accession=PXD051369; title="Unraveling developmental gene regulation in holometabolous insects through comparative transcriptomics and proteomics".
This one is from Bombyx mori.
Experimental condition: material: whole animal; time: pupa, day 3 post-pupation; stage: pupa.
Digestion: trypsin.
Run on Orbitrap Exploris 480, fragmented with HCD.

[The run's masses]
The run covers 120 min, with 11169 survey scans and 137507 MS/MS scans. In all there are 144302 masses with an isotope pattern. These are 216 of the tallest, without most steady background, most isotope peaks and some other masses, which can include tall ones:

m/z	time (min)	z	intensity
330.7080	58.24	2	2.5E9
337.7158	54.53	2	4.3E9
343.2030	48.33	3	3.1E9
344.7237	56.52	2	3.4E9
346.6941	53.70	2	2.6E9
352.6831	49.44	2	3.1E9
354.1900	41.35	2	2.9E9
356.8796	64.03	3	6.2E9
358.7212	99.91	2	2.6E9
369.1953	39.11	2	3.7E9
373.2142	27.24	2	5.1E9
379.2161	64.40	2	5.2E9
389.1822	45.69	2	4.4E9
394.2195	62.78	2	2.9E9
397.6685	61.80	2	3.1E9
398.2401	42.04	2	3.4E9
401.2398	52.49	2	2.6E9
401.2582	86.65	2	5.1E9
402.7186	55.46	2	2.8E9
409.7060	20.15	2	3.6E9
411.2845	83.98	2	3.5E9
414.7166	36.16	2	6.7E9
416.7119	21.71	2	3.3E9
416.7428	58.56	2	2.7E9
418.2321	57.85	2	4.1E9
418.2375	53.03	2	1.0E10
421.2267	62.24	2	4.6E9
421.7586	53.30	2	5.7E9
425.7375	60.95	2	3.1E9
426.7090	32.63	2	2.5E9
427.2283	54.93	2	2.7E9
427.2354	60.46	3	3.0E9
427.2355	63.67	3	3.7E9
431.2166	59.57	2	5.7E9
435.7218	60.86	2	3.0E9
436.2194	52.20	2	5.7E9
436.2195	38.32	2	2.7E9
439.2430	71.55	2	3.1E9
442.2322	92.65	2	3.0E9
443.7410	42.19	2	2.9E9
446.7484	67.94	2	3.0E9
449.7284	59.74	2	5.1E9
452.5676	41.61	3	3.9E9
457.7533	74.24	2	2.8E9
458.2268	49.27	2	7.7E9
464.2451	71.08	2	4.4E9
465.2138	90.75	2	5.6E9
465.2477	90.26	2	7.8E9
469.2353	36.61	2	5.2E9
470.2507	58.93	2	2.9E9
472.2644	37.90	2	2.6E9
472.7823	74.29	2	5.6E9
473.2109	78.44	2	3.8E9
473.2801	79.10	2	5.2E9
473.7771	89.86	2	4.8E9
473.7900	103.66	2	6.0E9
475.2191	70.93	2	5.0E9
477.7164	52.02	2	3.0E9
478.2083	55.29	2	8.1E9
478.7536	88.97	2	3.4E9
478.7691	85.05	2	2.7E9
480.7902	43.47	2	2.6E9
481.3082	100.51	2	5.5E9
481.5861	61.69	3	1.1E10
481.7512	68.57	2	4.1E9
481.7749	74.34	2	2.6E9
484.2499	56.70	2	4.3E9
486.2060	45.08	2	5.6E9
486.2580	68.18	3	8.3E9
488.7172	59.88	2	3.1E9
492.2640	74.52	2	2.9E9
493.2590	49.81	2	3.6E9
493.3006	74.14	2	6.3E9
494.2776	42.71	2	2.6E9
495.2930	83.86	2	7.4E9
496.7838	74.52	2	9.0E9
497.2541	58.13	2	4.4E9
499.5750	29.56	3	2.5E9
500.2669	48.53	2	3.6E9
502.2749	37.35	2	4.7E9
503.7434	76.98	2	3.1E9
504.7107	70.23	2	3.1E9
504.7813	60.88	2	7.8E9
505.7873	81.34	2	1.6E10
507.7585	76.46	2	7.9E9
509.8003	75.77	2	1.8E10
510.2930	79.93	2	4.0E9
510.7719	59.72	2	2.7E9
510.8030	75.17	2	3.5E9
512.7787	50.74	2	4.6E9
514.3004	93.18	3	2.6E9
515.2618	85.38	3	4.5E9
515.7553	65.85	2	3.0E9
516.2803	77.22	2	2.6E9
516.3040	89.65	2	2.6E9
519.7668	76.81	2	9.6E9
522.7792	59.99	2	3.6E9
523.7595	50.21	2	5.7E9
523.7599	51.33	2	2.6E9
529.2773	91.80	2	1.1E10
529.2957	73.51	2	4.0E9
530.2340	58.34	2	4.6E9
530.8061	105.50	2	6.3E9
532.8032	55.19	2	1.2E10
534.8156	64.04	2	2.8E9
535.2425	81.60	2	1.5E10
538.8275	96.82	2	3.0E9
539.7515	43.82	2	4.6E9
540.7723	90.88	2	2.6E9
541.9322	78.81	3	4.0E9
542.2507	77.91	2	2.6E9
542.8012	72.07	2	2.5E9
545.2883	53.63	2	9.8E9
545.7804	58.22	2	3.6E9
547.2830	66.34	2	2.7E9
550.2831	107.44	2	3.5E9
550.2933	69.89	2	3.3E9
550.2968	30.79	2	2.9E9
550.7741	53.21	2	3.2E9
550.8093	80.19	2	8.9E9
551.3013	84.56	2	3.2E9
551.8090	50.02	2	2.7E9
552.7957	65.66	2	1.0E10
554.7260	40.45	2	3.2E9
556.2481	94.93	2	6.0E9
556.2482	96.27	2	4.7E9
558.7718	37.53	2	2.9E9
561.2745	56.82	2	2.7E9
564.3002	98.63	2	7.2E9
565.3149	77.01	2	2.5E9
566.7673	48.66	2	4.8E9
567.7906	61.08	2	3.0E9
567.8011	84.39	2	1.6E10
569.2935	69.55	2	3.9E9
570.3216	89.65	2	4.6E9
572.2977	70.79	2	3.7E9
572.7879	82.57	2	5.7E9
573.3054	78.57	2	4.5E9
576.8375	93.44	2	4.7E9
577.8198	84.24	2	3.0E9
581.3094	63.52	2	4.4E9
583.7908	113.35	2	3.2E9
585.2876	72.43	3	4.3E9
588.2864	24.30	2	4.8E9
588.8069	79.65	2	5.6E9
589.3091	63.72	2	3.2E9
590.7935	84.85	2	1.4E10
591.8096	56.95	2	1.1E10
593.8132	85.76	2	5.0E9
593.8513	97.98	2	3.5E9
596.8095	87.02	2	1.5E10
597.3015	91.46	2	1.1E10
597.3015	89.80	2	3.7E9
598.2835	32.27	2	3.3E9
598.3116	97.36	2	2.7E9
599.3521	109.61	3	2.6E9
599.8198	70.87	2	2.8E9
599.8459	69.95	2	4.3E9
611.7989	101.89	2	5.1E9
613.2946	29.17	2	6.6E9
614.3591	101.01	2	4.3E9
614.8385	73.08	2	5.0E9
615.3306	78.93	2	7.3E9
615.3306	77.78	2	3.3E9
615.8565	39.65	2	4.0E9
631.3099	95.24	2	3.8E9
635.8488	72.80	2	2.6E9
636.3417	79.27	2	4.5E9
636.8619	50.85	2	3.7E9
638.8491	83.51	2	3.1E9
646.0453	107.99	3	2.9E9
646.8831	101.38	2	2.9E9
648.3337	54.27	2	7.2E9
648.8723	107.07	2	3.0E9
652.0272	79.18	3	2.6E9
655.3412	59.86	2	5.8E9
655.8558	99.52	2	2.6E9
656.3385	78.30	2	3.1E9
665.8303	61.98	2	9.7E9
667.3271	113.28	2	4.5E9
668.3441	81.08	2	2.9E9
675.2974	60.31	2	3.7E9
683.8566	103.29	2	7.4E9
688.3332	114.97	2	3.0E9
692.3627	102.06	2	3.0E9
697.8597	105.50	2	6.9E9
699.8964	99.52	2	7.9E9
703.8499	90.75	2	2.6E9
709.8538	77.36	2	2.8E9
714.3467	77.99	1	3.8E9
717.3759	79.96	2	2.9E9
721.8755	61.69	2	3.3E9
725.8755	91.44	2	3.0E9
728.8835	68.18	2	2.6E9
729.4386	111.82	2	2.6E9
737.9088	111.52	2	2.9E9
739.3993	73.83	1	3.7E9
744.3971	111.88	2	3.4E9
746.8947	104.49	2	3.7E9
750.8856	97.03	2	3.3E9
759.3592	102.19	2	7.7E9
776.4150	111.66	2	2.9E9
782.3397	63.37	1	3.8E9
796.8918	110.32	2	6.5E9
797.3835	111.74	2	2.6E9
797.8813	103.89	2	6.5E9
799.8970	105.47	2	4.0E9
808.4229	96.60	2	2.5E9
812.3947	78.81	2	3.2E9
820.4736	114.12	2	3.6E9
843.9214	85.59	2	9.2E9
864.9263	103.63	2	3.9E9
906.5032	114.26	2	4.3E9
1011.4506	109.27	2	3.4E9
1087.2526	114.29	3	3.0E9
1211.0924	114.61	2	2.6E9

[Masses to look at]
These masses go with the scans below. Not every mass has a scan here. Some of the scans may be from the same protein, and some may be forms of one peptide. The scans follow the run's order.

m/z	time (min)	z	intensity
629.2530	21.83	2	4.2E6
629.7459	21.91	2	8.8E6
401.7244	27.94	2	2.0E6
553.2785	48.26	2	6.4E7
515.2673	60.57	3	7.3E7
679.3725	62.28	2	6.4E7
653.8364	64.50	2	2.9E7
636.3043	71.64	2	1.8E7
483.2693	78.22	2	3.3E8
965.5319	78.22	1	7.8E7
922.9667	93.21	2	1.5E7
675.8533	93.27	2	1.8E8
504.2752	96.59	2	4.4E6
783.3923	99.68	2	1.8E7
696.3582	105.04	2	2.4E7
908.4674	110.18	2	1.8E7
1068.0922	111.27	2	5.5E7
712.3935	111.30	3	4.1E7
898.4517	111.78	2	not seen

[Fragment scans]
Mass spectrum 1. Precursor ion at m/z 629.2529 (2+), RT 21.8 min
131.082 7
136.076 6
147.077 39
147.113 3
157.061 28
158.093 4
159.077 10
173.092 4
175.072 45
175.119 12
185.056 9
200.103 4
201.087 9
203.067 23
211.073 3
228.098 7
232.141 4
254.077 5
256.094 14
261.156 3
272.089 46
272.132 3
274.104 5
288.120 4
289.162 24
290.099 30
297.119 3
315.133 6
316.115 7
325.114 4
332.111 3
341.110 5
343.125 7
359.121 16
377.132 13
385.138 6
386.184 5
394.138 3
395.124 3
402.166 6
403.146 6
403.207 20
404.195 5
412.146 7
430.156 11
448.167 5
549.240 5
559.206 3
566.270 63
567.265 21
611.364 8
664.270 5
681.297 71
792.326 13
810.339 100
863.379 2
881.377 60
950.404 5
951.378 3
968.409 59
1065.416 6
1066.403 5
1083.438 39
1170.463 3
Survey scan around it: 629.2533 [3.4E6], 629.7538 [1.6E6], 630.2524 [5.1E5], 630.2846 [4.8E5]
Hits:
  SSDSAEDYNGGR 0.99
Source protein: protein disulfide-isomerase (A0A8R1WL22)
Assigned peaks: 131.082 = SA-CO internal | 136.076 = imm Y | 147.077 = a2 | 157.061 = b2-H2O | 158.093 = y1-NH3 | 159.077 = SA internal | 173.092 = AE-CO internal | 175.072 = b2 | 175.119 = y1 | 185.056 = SD-H2O internal | 201.087 = AE internal | 203.067 = SD internal | 232.141 = y2 | 256.094 = DSA-H2O internal | 272.089 = b3-H2O | 274.104 = DSA internal | 288.120 = SAE internal | 289.162 = y3 | 290.099 = b3 | 316.115 = AED internal | 359.121 = b4-H2O | 377.132 = b4 | 403.146 = DSAE internal | 403.207 = y4 | 430.156 = b5-H2O | 448.167 = b5 | 549.240 = y5-NH3 | 559.206 = b6-H2O | 566.270 = y5 | 664.270 = y6-NH3 | 681.297 = y6 | 792.326 = y7-H2O | 810.339 = y7 | 881.377 = y8 | 950.404 = y9-H2O | 951.378 = y9-NH3 | 968.409 = y9 | 1065.416 = y10-H2O | 1066.403 = y10-NH3 | 1083.438 = y10 | 1170.463 = y11

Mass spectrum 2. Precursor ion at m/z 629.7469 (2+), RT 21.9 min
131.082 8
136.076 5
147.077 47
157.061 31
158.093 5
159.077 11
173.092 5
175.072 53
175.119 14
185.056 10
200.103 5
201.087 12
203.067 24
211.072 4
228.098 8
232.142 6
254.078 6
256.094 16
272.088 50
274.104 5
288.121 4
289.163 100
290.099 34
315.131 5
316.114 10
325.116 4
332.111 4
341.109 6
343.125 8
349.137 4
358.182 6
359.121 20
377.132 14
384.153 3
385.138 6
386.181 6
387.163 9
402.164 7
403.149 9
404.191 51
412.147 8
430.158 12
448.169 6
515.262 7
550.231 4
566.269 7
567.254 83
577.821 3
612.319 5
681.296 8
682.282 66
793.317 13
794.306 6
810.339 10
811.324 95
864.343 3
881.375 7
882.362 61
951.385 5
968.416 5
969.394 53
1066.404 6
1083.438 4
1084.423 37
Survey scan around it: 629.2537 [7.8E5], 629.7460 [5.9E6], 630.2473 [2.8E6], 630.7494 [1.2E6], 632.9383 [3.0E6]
Compared with scan 1, this peptide measures about 0.99 Da heavier. Shared peaks include scan 1's b2, b3, b4, b5, y1, y2 and y3. Moved by the same mass: that scan's y4 to 404.191, y5 to 567.254, y6 to 682.282, y7 to 811.324, y8 to 882.362.
Hits:
  SSDSAEDYN(deam)GGR 0.99
Source protein: protein disulfide-isomerase (A0A8R1WL22)
Assigned peaks: 131.082 = SA-CO internal | 136.076 = imm Y | 147.077 = a2 | 157.061 = b2-H2O | 158.093 = y1-NH3 | 159.077 = SA internal | 173.092 = AE-CO internal | 175.072 = b2 | 175.119 = y1 | 185.056 = SD-H2O internal | 201.087 = AE internal | 203.067 = SD internal | 232.142 = y2 | 256.094 = DSA-H2O internal | 272.088 = b3-H2O | 274.104 = DSA internal | 288.121 = SAE internal | 289.163 = y3 | 290.099 = b3 | 316.114 = AED internal | 349.137 = a4 | 359.121 = b4-H2O | 377.132 = b4 | 386.181 = y4-H2O | 387.163 = y4-NH3 | 403.149 = DSAE internal | 404.191 = y4 | 430.158 = b5-H2O | 448.169 = b5 | 550.231 = y5-NH3 | 567.254 = y5 | 682.282 = y6 | 793.317 = y7-H2O | 811.324 = y7 | 864.343 = y8-H2O | 882.362 = y8 | 951.385 = y9-H2O | 969.394 = y9 | 1066.404 = y10-H2O | 1084.423 = y10

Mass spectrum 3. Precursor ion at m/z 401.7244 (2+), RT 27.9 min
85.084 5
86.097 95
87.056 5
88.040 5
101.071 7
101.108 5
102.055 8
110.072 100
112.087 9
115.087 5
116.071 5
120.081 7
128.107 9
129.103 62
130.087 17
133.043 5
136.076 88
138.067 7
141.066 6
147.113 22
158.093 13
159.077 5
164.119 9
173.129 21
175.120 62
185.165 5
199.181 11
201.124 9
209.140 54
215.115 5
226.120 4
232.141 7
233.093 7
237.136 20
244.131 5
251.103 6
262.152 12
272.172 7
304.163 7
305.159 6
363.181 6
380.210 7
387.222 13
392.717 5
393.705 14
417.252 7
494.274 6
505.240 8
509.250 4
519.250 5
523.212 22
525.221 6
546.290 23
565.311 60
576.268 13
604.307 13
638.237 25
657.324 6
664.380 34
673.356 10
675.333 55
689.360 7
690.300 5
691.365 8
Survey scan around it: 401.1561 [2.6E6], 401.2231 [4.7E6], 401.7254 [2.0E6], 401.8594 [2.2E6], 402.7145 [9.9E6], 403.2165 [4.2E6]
Hits:
  HVAATFR selected as M+1 0.95
Source protein: MTOR-associated protein MEAK7 (A0A8R2R160)
Assigned peaks: 110.072 = imm H | 112.087 = imm R-NH3 | 120.081 = imm F | 158.093 = y1-NH3 | 175.120 = y1 | 209.140 = a2 | 226.120 = AAT-H2O internal | 237.136 = b2 | 244.131 = AAT internal | 305.159 = y2-NH3 | 494.274 = y4 | 565.311 = y5 | 664.380 = y6

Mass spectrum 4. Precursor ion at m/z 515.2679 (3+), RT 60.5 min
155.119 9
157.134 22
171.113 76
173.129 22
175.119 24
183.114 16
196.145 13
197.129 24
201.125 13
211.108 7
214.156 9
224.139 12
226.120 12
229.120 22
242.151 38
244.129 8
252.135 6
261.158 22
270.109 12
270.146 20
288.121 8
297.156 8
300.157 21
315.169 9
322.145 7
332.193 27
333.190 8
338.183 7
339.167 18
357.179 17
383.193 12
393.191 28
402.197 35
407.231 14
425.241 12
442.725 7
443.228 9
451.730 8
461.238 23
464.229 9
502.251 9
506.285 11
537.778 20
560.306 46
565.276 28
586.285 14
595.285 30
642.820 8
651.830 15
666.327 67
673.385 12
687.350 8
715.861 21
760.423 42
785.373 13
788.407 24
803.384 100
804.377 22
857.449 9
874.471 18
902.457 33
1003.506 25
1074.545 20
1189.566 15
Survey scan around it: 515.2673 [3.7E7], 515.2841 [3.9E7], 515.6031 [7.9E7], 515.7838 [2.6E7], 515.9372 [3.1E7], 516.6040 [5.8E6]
Hits:
  LGALDATVHTTMASR 0.99
Source protein: protein disulfide-isomerase (A0A8R1WL22)
Assigned peaks: 171.113 = b2 | 173.129 = TV-CO internal | 175.119 = y1 | 183.114 = TV-H2O internal | 201.125 = TV internal | 214.156 = a3 | 224.139 = b3-H2O | 229.120 = LD internal | 242.151 = b3 | 270.109 = DAT-H2O internal | 288.121 = DAT internal | 300.157 = ALD internal | 333.190 = y3 | 338.183 = TVH internal | 357.179 = GALD internal | 393.191 = y7-H2O^2+ | 402.197 = y7^2+ | 442.725 = y8-H2O^2+ | 451.730 = y8^2+ | 464.229 = y4 | 502.251 = y9^2+ | 537.778 = y10^2+ | 565.276 = y5 | 586.285 = y11-H2O^2+ | 595.285 = y11^2+ | 642.820 = y12-H2O^2+ | 651.830 = y12^2+ | 666.327 = y6 | 687.350 = y13^2+ | 715.861 = y14^2+ | 785.373 = y7-H2O | 803.384 = y7 | 902.457 = y8 | 1003.506 = y9 | 1074.545 = y10 | 1189.566 = y11

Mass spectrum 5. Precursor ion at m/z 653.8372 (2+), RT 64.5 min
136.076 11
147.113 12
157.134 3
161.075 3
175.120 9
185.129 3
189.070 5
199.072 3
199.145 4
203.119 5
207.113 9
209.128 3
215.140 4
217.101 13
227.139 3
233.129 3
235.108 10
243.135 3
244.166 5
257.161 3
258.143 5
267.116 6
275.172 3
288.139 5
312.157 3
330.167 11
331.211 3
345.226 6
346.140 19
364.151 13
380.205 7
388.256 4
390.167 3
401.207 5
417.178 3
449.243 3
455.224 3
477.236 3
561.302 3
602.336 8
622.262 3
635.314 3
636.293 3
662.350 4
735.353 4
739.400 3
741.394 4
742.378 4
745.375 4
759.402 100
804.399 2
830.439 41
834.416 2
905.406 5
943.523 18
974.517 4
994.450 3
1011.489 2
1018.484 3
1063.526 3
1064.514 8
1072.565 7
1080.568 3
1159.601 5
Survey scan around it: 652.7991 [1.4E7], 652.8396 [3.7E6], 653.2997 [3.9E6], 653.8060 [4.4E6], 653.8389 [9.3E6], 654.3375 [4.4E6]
Hits:
  FSELAPTSEGIR 0.99
Source protein: DUF4773 domain-containing protein (A0A8R2AL30)
Assigned peaks: 157.134 = LA-CO internal | 175.120 = y1 | 185.129 = LA internal | 207.113 = a2 | 215.140 = EL-CO internal | 235.108 = b2 | 243.135 = EL internal | 312.157 = SEL-H2O internal | 330.167 = SEL internal | 345.226 = y3 | 346.140 = b3-H2O | 364.151 = b3 | 380.205 = y7^2+ | 401.207 = SELA internal | 449.243 = a4 | 477.236 = b4 | 561.302 = y5 | 662.350 = y6 | 741.394 = y7-H2O | 742.378 = y7-NH3 | 759.402 = y7 | 830.439 = y8 | 943.523 = y9 | 1072.565 = y10 | 1159.601 = y11

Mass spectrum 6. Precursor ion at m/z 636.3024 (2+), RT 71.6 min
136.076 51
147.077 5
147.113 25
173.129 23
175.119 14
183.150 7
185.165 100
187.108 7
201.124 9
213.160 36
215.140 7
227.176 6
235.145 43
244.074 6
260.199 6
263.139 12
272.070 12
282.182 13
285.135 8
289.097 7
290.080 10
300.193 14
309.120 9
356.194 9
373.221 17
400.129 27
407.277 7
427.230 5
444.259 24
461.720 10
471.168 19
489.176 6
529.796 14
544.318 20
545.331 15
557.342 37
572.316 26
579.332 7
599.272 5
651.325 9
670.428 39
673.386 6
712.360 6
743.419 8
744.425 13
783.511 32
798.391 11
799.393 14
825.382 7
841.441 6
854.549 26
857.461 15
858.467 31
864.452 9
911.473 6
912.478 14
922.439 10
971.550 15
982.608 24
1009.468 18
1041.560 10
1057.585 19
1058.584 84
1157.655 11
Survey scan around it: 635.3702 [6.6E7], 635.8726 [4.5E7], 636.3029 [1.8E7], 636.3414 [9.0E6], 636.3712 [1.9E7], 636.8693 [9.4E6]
Hits:
  YVSPDEGFMVK 0.90
Source protein: DUF4773 domain-containing protein (A0A8R2AL30)
Assigned peaks: 136.076 = imm Y | 147.113 = y1 | 235.145 = a2 | 263.139 = b2 | 461.720 = y8^2+ | 825.382 = y7 | 922.439 = y8 | 1009.468 = y9
Looks chimeric with: EC(cam)QALILAPTR/2 at m/z 636.34, with 175.119 = y1 | 290.080 = b2 | 373.221 = y3 | 444.259 = y4 | 489.176 = b4 | 557.342 = y5 | 670.428 = y6 | 783.511 = y7 | 854.549 = y8 | 982.608 = y9

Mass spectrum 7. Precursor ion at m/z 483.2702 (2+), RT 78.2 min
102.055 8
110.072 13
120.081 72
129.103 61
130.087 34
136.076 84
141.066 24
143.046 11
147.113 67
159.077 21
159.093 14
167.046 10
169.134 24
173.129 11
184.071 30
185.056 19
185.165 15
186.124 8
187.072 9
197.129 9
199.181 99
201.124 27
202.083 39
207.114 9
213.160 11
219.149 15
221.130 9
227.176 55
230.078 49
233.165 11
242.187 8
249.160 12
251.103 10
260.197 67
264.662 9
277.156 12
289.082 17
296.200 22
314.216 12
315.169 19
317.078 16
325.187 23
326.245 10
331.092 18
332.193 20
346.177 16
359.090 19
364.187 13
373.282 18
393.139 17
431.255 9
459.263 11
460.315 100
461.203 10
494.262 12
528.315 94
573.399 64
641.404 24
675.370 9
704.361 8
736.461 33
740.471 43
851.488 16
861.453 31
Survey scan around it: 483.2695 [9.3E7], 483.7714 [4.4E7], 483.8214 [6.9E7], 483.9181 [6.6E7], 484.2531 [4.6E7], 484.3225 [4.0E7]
Hits:
  NDYISILK 0.99
Source protein: protein disulfide-isomerase (A0A8R1WL22)
Assigned peaks: 129.103 = y1-H2O | 130.087 = y1-NH3 | 136.076 = imm Y | 147.113 = y1 | 202.083 = a2 | 230.078 = b2 | 242.187 = y2-H2O | 260.197 = y2 | 346.177 = YIS-H2O internal | 364.187 = YIS internal | 373.282 = y3 | 393.139 = b3 | 460.315 = y4 | 573.399 = y5 | 736.461 = y6 | 851.488 = y7
Looks chimeric with: LIVLPVQGK/2 at m/z 483.82, with 227.176 = b2 | 326.245 = b3 | 332.193 = y3 | 528.315 = y5 | 641.404 = y6 | 740.471 = y7

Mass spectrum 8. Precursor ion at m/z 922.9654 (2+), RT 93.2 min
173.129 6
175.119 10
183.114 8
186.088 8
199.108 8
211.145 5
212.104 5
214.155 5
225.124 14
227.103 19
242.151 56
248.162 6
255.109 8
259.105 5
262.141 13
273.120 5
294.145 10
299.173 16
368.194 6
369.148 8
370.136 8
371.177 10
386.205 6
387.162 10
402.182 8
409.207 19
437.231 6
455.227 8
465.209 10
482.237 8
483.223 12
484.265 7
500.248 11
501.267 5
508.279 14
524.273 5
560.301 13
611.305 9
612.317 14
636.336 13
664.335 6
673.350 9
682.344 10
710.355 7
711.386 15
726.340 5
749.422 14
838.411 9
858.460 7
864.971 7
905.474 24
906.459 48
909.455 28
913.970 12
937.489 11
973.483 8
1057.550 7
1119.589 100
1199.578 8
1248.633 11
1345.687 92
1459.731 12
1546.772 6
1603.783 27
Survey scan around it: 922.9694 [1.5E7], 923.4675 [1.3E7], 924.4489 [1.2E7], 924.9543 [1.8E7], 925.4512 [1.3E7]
Hits:
  IQGSNPEPIC(cam)LQVFDK 0.99
Source protein: DUF4773 domain-containing protein (A0A8R2AL30)
Assigned peaks: 186.088 = QG internal | 199.108 = PE-CO internal | 211.145 = PI internal | 212.104 = NP internal | 214.155 = a2 | 225.124 = b2-NH3 | 227.103 = PE internal | 242.151 = b2 | 255.109 = QGS-H2O internal | 259.105 = GSN internal | 262.141 = y2 | 273.120 = QGS internal | 299.173 = b3 | 368.194 = b4-H2O | 371.177 = PIC(cam) internal | 386.205 = b4 | 387.162 = QGSN internal | 402.182 = C(cam)LQ internal | 409.207 = y3 | 482.237 = b5-H2O | 483.223 = b5-NH3 | 500.248 = b5 | 508.279 = y4 | 560.301 = y9^2+ | 612.317 = PIC(cam)LQ internal | 636.336 = y5 | 664.335 = y11-H2O^2+ | 673.350 = y11^2+ | 710.355 = PEPIC(cam)L internal | 711.386 = PIC(cam)LQV internal | 726.340 = b7 | 749.422 = y6 | 909.455 = y7 | 913.970 = p-H2O^2+ | 1119.589 = y9 | 1248.633 = y10 | 1345.687 = y11 | 1459.731 = y12 | 1546.772 = y13 | 1603.783 = y14

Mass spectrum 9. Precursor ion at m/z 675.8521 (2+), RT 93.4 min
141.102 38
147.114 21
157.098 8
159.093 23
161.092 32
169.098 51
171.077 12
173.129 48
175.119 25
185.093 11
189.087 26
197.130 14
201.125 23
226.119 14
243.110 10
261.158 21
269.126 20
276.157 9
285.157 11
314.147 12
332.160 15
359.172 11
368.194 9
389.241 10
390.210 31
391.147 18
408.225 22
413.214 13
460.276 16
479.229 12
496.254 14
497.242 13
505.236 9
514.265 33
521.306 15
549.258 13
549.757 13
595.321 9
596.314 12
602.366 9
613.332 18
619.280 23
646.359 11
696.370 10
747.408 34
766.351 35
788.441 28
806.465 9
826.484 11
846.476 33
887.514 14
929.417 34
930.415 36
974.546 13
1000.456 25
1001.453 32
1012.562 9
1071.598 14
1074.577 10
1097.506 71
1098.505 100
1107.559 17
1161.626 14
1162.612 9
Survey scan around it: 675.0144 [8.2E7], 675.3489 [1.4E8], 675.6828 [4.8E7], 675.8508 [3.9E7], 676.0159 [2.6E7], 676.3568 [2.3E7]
Hits:
  TSSDIVTWALEK selected as M+1 0.99
Source protein: protein disulfide-isomerase (A0A8R1WL22)
Assigned peaks: 147.114 = y1 | 159.093 = imm W | 161.092 = a2 | 171.077 = b2-H2O | 189.087 = b2 | 276.157 = y2 | 359.172 = TWA internal | 389.241 = y3 | 391.147 = b4 | 460.276 = y4 | 646.359 = y5 | 747.408 = y6 | 846.476 = y7 | 1074.577 = y9 | 1161.626 = y10

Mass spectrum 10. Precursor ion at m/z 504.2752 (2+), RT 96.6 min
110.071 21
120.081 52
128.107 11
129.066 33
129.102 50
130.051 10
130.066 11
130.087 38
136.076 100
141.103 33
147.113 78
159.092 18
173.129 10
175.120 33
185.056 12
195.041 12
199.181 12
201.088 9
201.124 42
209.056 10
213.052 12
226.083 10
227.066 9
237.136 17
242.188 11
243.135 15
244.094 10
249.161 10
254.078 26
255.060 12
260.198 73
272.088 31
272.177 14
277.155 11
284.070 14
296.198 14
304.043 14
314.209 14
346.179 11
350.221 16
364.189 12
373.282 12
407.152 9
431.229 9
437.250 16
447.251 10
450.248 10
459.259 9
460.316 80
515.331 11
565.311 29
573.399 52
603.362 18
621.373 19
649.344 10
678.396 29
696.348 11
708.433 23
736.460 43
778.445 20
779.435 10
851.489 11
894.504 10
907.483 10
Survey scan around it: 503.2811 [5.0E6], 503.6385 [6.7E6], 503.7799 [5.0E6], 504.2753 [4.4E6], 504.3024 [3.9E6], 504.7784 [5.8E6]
Compared with scan 7, the neutral mass is about 42.01 Da heavier. Shared peaks include scan 7's y1, y2, y3, y4, y5, y6 and y7. Shifted by that mass: scan 7's b2 to 272.088.
Hits:
  (ac)-NDYISILK 0.85
Source protein: protein disulfide-isomerase (A0A8R1WL22)
Assigned peaks: 129.066 = a1 | 129.102 = y1-H2O | 130.087 = y1-NH3 | 136.076 = imm Y | 147.113 = y1 | 173.129 = IS-CO internal | 201.124 = IS internal | 242.188 = y2-H2O | 244.094 = a2 | 249.161 = YI-CO internal | 254.078 = b2-H2O | 255.060 = b2-NH3 | 260.198 = y2 | 272.088 = b2 | 277.155 = YI internal | 296.198 = ISI-H2O internal | 314.209 = ISI internal | 346.179 = YIS-H2O internal | 364.189 = YIS internal | 373.282 = y3 | 460.316 = y4 | 573.399 = y5 | 736.460 = y6 | 851.489 = y7

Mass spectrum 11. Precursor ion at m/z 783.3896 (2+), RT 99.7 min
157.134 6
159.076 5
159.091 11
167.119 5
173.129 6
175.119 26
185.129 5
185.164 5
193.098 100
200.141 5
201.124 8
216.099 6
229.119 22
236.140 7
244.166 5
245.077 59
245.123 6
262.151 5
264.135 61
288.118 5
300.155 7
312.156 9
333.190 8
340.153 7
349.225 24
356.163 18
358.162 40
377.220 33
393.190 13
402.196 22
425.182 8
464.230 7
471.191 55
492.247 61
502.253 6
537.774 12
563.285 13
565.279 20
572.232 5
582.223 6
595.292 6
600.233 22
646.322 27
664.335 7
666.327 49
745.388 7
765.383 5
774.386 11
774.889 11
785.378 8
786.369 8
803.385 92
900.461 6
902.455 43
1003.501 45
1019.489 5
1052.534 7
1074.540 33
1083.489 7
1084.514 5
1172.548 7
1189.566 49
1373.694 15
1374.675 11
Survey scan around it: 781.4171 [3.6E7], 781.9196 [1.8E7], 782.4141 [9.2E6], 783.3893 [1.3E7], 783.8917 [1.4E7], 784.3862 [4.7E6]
Hits: no reliable match

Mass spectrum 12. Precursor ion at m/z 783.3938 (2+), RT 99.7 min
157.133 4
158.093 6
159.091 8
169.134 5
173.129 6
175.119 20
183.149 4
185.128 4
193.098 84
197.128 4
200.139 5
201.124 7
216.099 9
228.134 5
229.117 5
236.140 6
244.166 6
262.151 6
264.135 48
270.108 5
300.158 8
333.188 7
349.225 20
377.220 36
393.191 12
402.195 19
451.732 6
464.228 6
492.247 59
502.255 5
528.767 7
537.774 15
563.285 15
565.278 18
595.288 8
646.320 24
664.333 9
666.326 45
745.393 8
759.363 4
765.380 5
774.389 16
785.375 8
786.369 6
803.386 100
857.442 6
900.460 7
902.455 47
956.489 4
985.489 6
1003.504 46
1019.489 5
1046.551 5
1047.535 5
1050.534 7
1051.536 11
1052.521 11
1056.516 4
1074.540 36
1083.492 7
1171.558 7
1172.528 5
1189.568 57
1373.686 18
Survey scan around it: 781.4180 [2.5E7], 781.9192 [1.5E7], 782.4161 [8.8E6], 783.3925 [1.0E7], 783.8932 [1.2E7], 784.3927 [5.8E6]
Hits: not identified

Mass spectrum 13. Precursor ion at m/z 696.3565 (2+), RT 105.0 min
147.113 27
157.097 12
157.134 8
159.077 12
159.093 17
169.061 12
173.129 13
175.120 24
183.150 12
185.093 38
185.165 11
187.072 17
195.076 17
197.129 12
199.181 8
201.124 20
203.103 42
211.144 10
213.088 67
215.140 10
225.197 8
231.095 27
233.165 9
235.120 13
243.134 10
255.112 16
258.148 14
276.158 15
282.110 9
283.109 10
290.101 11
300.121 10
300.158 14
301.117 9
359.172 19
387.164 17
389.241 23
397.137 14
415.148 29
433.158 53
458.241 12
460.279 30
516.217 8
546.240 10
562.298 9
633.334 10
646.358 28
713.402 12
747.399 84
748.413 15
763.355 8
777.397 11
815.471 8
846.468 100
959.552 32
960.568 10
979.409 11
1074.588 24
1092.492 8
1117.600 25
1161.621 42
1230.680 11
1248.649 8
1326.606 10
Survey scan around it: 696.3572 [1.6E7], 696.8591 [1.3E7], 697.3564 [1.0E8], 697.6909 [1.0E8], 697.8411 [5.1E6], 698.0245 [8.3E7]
Hits:
  (ac)-TSSDIVTWALEK 0.85
Source protein: protein disulfide-isomerase (A0A8R1WL22)
Assigned peaks: 147.113 = y1 | 159.093 = imm W | 173.129 = VT-CO internal | 201.124 = VT internal | 203.103 = a2 | 213.088 = b2-H2O | 215.140 = LE-CO internal | 231.095 = b2 | 243.134 = LE internal | 258.148 = y2-H2O | 276.158 = y2 | 290.101 = SSD internal | 300.121 = b3-H2O | 359.172 = TWA internal | 389.241 = y3 | 415.148 = b4-H2O | 433.158 = b4 | 458.241 = VTWA internal | 460.279 = y4 | 546.240 = b5 | 646.358 = y5 | 747.399 = y6 | 846.468 = y7 | 959.552 = y8 | 1074.588 = y9 | 1161.621 = y10 | 1248.649 = y11

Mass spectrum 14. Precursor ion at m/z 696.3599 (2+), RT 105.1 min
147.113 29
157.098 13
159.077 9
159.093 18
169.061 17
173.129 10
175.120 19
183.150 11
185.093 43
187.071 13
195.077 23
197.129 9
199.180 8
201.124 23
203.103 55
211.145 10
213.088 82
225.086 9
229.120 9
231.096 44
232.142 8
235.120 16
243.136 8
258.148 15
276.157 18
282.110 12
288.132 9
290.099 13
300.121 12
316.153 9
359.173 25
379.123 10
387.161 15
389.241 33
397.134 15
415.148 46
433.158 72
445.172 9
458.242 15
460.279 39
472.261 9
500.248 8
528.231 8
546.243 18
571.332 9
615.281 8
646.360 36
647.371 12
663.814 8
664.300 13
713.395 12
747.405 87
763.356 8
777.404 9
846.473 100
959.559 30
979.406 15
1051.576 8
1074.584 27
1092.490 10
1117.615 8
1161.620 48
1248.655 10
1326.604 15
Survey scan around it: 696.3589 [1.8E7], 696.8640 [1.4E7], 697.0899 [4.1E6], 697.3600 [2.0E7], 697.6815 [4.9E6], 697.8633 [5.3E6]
Same precursor as scan 13 and at about the same time. The peaks in common include scan 13's y4, y5, y6, y7, y8, y9, y10 and y11.
Hits:
  (ac)-TSSDIVTWALEK 0.85
Source protein: protein disulfide-isomerase (A0A8R1WL22)
Assigned peaks: 147.113 = y1 | 159.093 = imm W | 173.129 = VT-CO internal | 201.124 = VT internal | 203.103 = a2 | 213.088 = b2-H2O | 229.120 = DI internal | 231.096 = b2 | 243.136 = LE internal | 258.148 = y2-H2O | 276.157 = y2 | 290.099 = SSD internal | 300.121 = b3-H2O | 316.153 = SDI internal | 359.173 = TWA internal | 389.241 = y3 | 415.148 = b4-H2O | 433.158 = b4 | 458.242 = VTWA internal | 460.279 = y4 | 528.231 = b5-H2O | 546.243 = b5 | 646.360 = y5 | 747.405 = y6 | 846.473 = y7 | 959.559 = y8 | 1074.584 = y9 | 1161.620 = y10 | 1248.655 = y11

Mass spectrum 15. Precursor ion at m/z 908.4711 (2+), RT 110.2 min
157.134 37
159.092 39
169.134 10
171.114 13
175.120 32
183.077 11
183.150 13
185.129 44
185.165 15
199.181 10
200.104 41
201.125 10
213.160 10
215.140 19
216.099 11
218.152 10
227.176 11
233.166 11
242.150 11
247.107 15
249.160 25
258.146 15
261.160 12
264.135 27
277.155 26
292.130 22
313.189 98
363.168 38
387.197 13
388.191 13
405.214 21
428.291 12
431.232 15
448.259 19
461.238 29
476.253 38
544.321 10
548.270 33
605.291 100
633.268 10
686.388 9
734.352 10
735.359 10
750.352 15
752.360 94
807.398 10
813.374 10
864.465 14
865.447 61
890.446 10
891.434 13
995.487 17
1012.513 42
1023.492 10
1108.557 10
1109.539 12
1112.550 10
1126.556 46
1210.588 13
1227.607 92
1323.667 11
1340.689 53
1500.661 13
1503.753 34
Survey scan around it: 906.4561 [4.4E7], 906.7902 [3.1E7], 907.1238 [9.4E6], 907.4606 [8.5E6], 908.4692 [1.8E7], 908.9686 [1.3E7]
Hits:
  LAQYLTNFLFGSGQEK 0.99
Source protein: MTOR-associated protein MEAK7 (A0A8R2R160)
Assigned peaks: 157.134 = a2 | 185.129 = b2 | 200.104 = AQ internal | 215.140 = LT internal | 216.099 = TN internal | 233.166 = FL-CO internal | 249.160 = YL-CO internal | 258.146 = y2-H2O | 261.160 = FL internal | 264.135 = QY-CO internal | 277.155 = YL internal | 292.130 = QY internal | 313.189 = b3 | 363.168 = AQY internal | 405.214 = QYL internal | 448.259 = a4 | 461.238 = y4 | 476.253 = b4 | 548.270 = y5 | 605.291 = y6 | 734.352 = y7-H2O | 752.360 = y7 | 807.398 = y14-H2O^2+ | 865.447 = y8 | 995.487 = y9-NH3 | 1012.513 = y9 | 1108.557 = y10-H2O | 1109.539 = y10-NH3 | 1126.556 = y10 | 1210.588 = y11-NH3 | 1227.607 = y11 | 1323.667 = y12-NH3 | 1340.689 = y12 | 1503.753 = y13

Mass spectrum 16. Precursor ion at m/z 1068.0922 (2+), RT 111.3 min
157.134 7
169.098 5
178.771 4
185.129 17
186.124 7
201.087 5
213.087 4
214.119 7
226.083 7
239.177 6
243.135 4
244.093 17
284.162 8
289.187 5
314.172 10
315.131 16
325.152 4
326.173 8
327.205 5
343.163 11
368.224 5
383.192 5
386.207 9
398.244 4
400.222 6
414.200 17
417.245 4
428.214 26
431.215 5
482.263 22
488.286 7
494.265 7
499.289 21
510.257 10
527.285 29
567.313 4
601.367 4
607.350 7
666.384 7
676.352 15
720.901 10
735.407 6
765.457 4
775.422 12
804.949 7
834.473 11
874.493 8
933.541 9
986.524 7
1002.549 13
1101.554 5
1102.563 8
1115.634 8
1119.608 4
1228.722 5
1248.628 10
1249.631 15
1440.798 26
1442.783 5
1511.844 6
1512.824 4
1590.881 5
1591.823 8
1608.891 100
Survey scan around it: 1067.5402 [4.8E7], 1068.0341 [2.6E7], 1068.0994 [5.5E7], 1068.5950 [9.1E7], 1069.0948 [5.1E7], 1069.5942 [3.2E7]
Hits:
  LAENVPAPDIIQVVGEETLK 0.90
Source protein: protein disulfide-isomerase (A0A8R1WL22)
Assigned peaks: 157.134 = a2 | 169.098 = PA internal | 185.129 = b2 | 186.124 = NV-CO internal | 201.087 = AE internal | 213.087 = PD internal | 214.119 = NV internal | 226.083 = EN-H2O internal | 244.093 = EN internal | 314.172 = b3 | 315.131 = AEN internal | 325.152 = ENV-H2O internal | 326.173 = PDI internal | 327.205 = QVV internal | 343.163 = ENV internal | 400.222 = a4 | 414.200 = AENV internal | 428.214 = b4 | 494.265 = PAPDI internal | 499.289 = a5 | 510.257 = b5-NH3 | 527.285 = b5 | 567.313 = PDIIQ internal | 607.350 = PAPDII internal | 666.384 = PDIIQV internal | 676.352 = y6 | 720.901 = y13^2+ | 775.422 = y7 | 804.949 = y15^2+ | 874.493 = y8 | 1002.549 = y9 | 1115.634 = y10 | 1228.722 = y11 | 1440.798 = y13 | 1442.783 = b14-NH3 | 1511.844 = y14 | 1590.881 = y15-H2O | 1608.891 = y15

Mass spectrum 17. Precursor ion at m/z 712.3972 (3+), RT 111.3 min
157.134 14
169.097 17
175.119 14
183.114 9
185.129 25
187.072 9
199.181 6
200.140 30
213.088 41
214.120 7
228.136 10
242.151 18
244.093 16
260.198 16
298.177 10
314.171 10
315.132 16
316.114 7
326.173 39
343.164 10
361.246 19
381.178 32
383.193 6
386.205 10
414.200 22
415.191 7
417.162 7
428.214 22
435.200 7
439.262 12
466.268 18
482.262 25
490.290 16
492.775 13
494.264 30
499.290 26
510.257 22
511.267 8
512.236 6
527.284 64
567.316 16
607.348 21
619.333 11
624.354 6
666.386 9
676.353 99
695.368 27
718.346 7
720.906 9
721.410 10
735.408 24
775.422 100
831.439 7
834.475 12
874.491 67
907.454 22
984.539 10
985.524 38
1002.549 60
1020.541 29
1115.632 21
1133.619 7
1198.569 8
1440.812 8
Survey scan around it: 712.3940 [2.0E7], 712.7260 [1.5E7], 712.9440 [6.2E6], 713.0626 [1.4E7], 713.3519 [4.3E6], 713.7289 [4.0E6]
Same neutral mass as scan 16, at another charge and at about the same time. Recurring here: scan 16's b5, y6, y7, y8, y9, y10, y13 and y13^2+.
Hits:
  LAENVPAPDIIQVVGEETLK 0.90
Source protein: protein disulfide-isomerase (A0A8R1WL22)
Assigned peaks: 157.134 = a2 | 169.097 = PA internal | 185.129 = b2 | 187.072 = GE internal | 200.140 = QV-CO internal | 213.088 = PD internal | 214.120 = NV internal | 228.136 = QV internal | 242.151 = IQ internal | 244.093 = EN internal | 260.198 = y2 | 314.171 = b3 | 315.132 = AEN internal | 316.114 = GEE internal | 326.173 = PDI internal | 343.164 = ENV internal | 361.246 = y3 | 381.178 = PAPD internal | 414.200 = AENV internal | 417.162 = GEET internal | 428.214 = b4 | 490.290 = y4 | 492.775 = y9-H2O^2+ | 494.264 = PAPDI internal | 499.290 = a5 | 510.257 = b5-NH3 | 527.284 = b5 | 567.316 = PDIIQ internal | 607.348 = PAPDII internal | 619.333 = y5 | 666.386 = PDIIQV internal | 676.353 = y6 | 695.368 = b7 | 720.906 = y13^2+ | 721.410 = y13^2+ M+1 | 775.422 = y7 | 874.491 = y8 | 907.454 = b9 | 984.539 = y9-H2O | 985.524 = y9-NH3 | 1002.549 = y9 | 1020.541 = b10 | 1115.632 = y10 | 1133.619 = b11 | 1440.812 = y13

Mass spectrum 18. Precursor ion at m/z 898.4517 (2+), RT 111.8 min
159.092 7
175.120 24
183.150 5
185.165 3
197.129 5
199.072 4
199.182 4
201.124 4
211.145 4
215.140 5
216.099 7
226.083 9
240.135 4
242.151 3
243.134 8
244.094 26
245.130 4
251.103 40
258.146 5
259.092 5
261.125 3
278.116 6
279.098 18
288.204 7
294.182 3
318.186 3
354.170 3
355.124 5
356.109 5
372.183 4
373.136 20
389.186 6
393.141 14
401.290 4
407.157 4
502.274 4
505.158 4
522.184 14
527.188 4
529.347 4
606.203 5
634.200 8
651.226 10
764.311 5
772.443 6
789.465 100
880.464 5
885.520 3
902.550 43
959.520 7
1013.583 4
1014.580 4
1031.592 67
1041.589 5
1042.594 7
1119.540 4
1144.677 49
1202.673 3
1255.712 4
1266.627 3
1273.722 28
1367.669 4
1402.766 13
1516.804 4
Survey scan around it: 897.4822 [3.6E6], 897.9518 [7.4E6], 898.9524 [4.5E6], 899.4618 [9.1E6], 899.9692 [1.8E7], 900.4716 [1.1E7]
Hits:
  DYNEEIELPYQLLR selected as M+1 0.99
Source protein: MTOR-associated protein MEAK7 (A0A8R2R160)
Assigned peaks: 175.120 = y1 | 183.150 = LP-CO internal | 211.145 = LP internal | 215.140 = EI-CO internal | 216.099 = NE-CO internal | 226.083 = NE-H2O internal | 242.151 = QL internal | 243.134 = EI internal | 244.094 = NE internal | 251.103 = a2 | 259.092 = EE internal | 261.125 = PY internal | 278.116 = YN internal | 279.098 = b2 | 288.204 = y2 | 355.124 = NEE-H2O internal | 373.136 = NEE internal | 389.186 = PYQ internal | 393.141 = b3 | 401.290 = y3 | 407.157 = YNE internal | 505.158 = b4-NH3 | 522.184 = b4 | 529.347 = y4 | 634.200 = b5-NH3 | 651.226 = b5 | 764.311 = b6 | 772.443 = y6-NH3 | 789.465 = y6 | 885.520 = y7-NH3 | 902.550 = y7 | 1013.583 = y8-H2O | 1014.580 = y8-H2O M+1 | 1031.592 = y8 | 1144.677 = y9 | 1255.712 = y10-H2O | 1273.722 = y10 | 1402.766 = y11 | 1516.804 = y12

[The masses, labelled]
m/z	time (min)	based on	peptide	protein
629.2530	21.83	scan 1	SSDSAEDYNGGR	protein disulfide-isomerase (A0A8R1WL22)
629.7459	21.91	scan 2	SSDSAEDYN(deam)GGR	protein disulfide-isomerase (A0A8R1WL22)
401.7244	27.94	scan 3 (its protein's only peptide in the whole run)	HVAATFR selected as M+1	MTOR-associated protein MEAK7 (A0A8R2R160) (rests on one peptide)
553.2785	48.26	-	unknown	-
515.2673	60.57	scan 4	LGALDATVHTTMASR	protein disulfide-isomerase (A0A8R1WL22)
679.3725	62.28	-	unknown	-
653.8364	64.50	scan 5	FSELAPTSEGIR	DUF4773 domain-containing protein (A0A8R2AL30)
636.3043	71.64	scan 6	YVSPDEGFMVK	DUF4773 domain-containing protein (A0A8R2AL30)
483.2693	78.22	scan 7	NDYISILK	protein disulfide-isomerase (A0A8R1WL22)
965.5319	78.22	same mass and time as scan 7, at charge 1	NDYISILK	protein disulfide-isomerase (A0A8R1WL22)
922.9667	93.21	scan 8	IQGSNPEPIC(cam)LQVFDK	DUF4773 domain-containing protein (A0A8R2AL30)
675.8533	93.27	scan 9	TSSDIVTWALEK selected as M+1	protein disulfide-isomerase (A0A8R1WL22)
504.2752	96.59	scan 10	(ac)-NDYISILK	protein disulfide-isomerase (A0A8R1WL22)
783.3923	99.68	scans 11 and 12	unknown	-
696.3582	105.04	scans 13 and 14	(ac)-TSSDIVTWALEK	protein disulfide-isomerase (A0A8R1WL22)
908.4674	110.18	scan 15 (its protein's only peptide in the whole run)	LAQYLTNFLFGSGQEK	MTOR-associated protein MEAK7 (A0A8R2R160) (rests on one peptide)
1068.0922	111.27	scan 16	LAENVPAPDIIQVVGEETLK	protein disulfide-isomerase (A0A8R1WL22)
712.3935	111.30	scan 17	LAENVPAPDIIQVVGEETLK	protein disulfide-isomerase (A0A8R1WL22)
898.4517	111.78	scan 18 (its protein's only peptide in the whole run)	DYNEEIELPYQLLR selected as M+1	MTOR-associated protein MEAK7 (A0A8R2R160) (rests on one peptide)

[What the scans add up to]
- Scans 1, 2, 4, 7, 9, 10, 13, 14, 16 and 17: 5 peptides of protein disulfide-isomerase (A0A8R1WL22). These scans cover residues 201-215, 233-276 and 301-308 of its 424 residues.
- Scans 3, 15 and 18: 3 peptides of MTOR-associated protein MEAK7 (A0A8R2R160). These scans cover residues 22-28, 65-80 and 115-128 of its 462 residues.
- Scans 5, 6 and 8: 3 peptides of DUF4773 domain-containing protein (A0A8R2AL30). These scans cover residues 72-82, 95-110 and 118-129 of its 249 residues.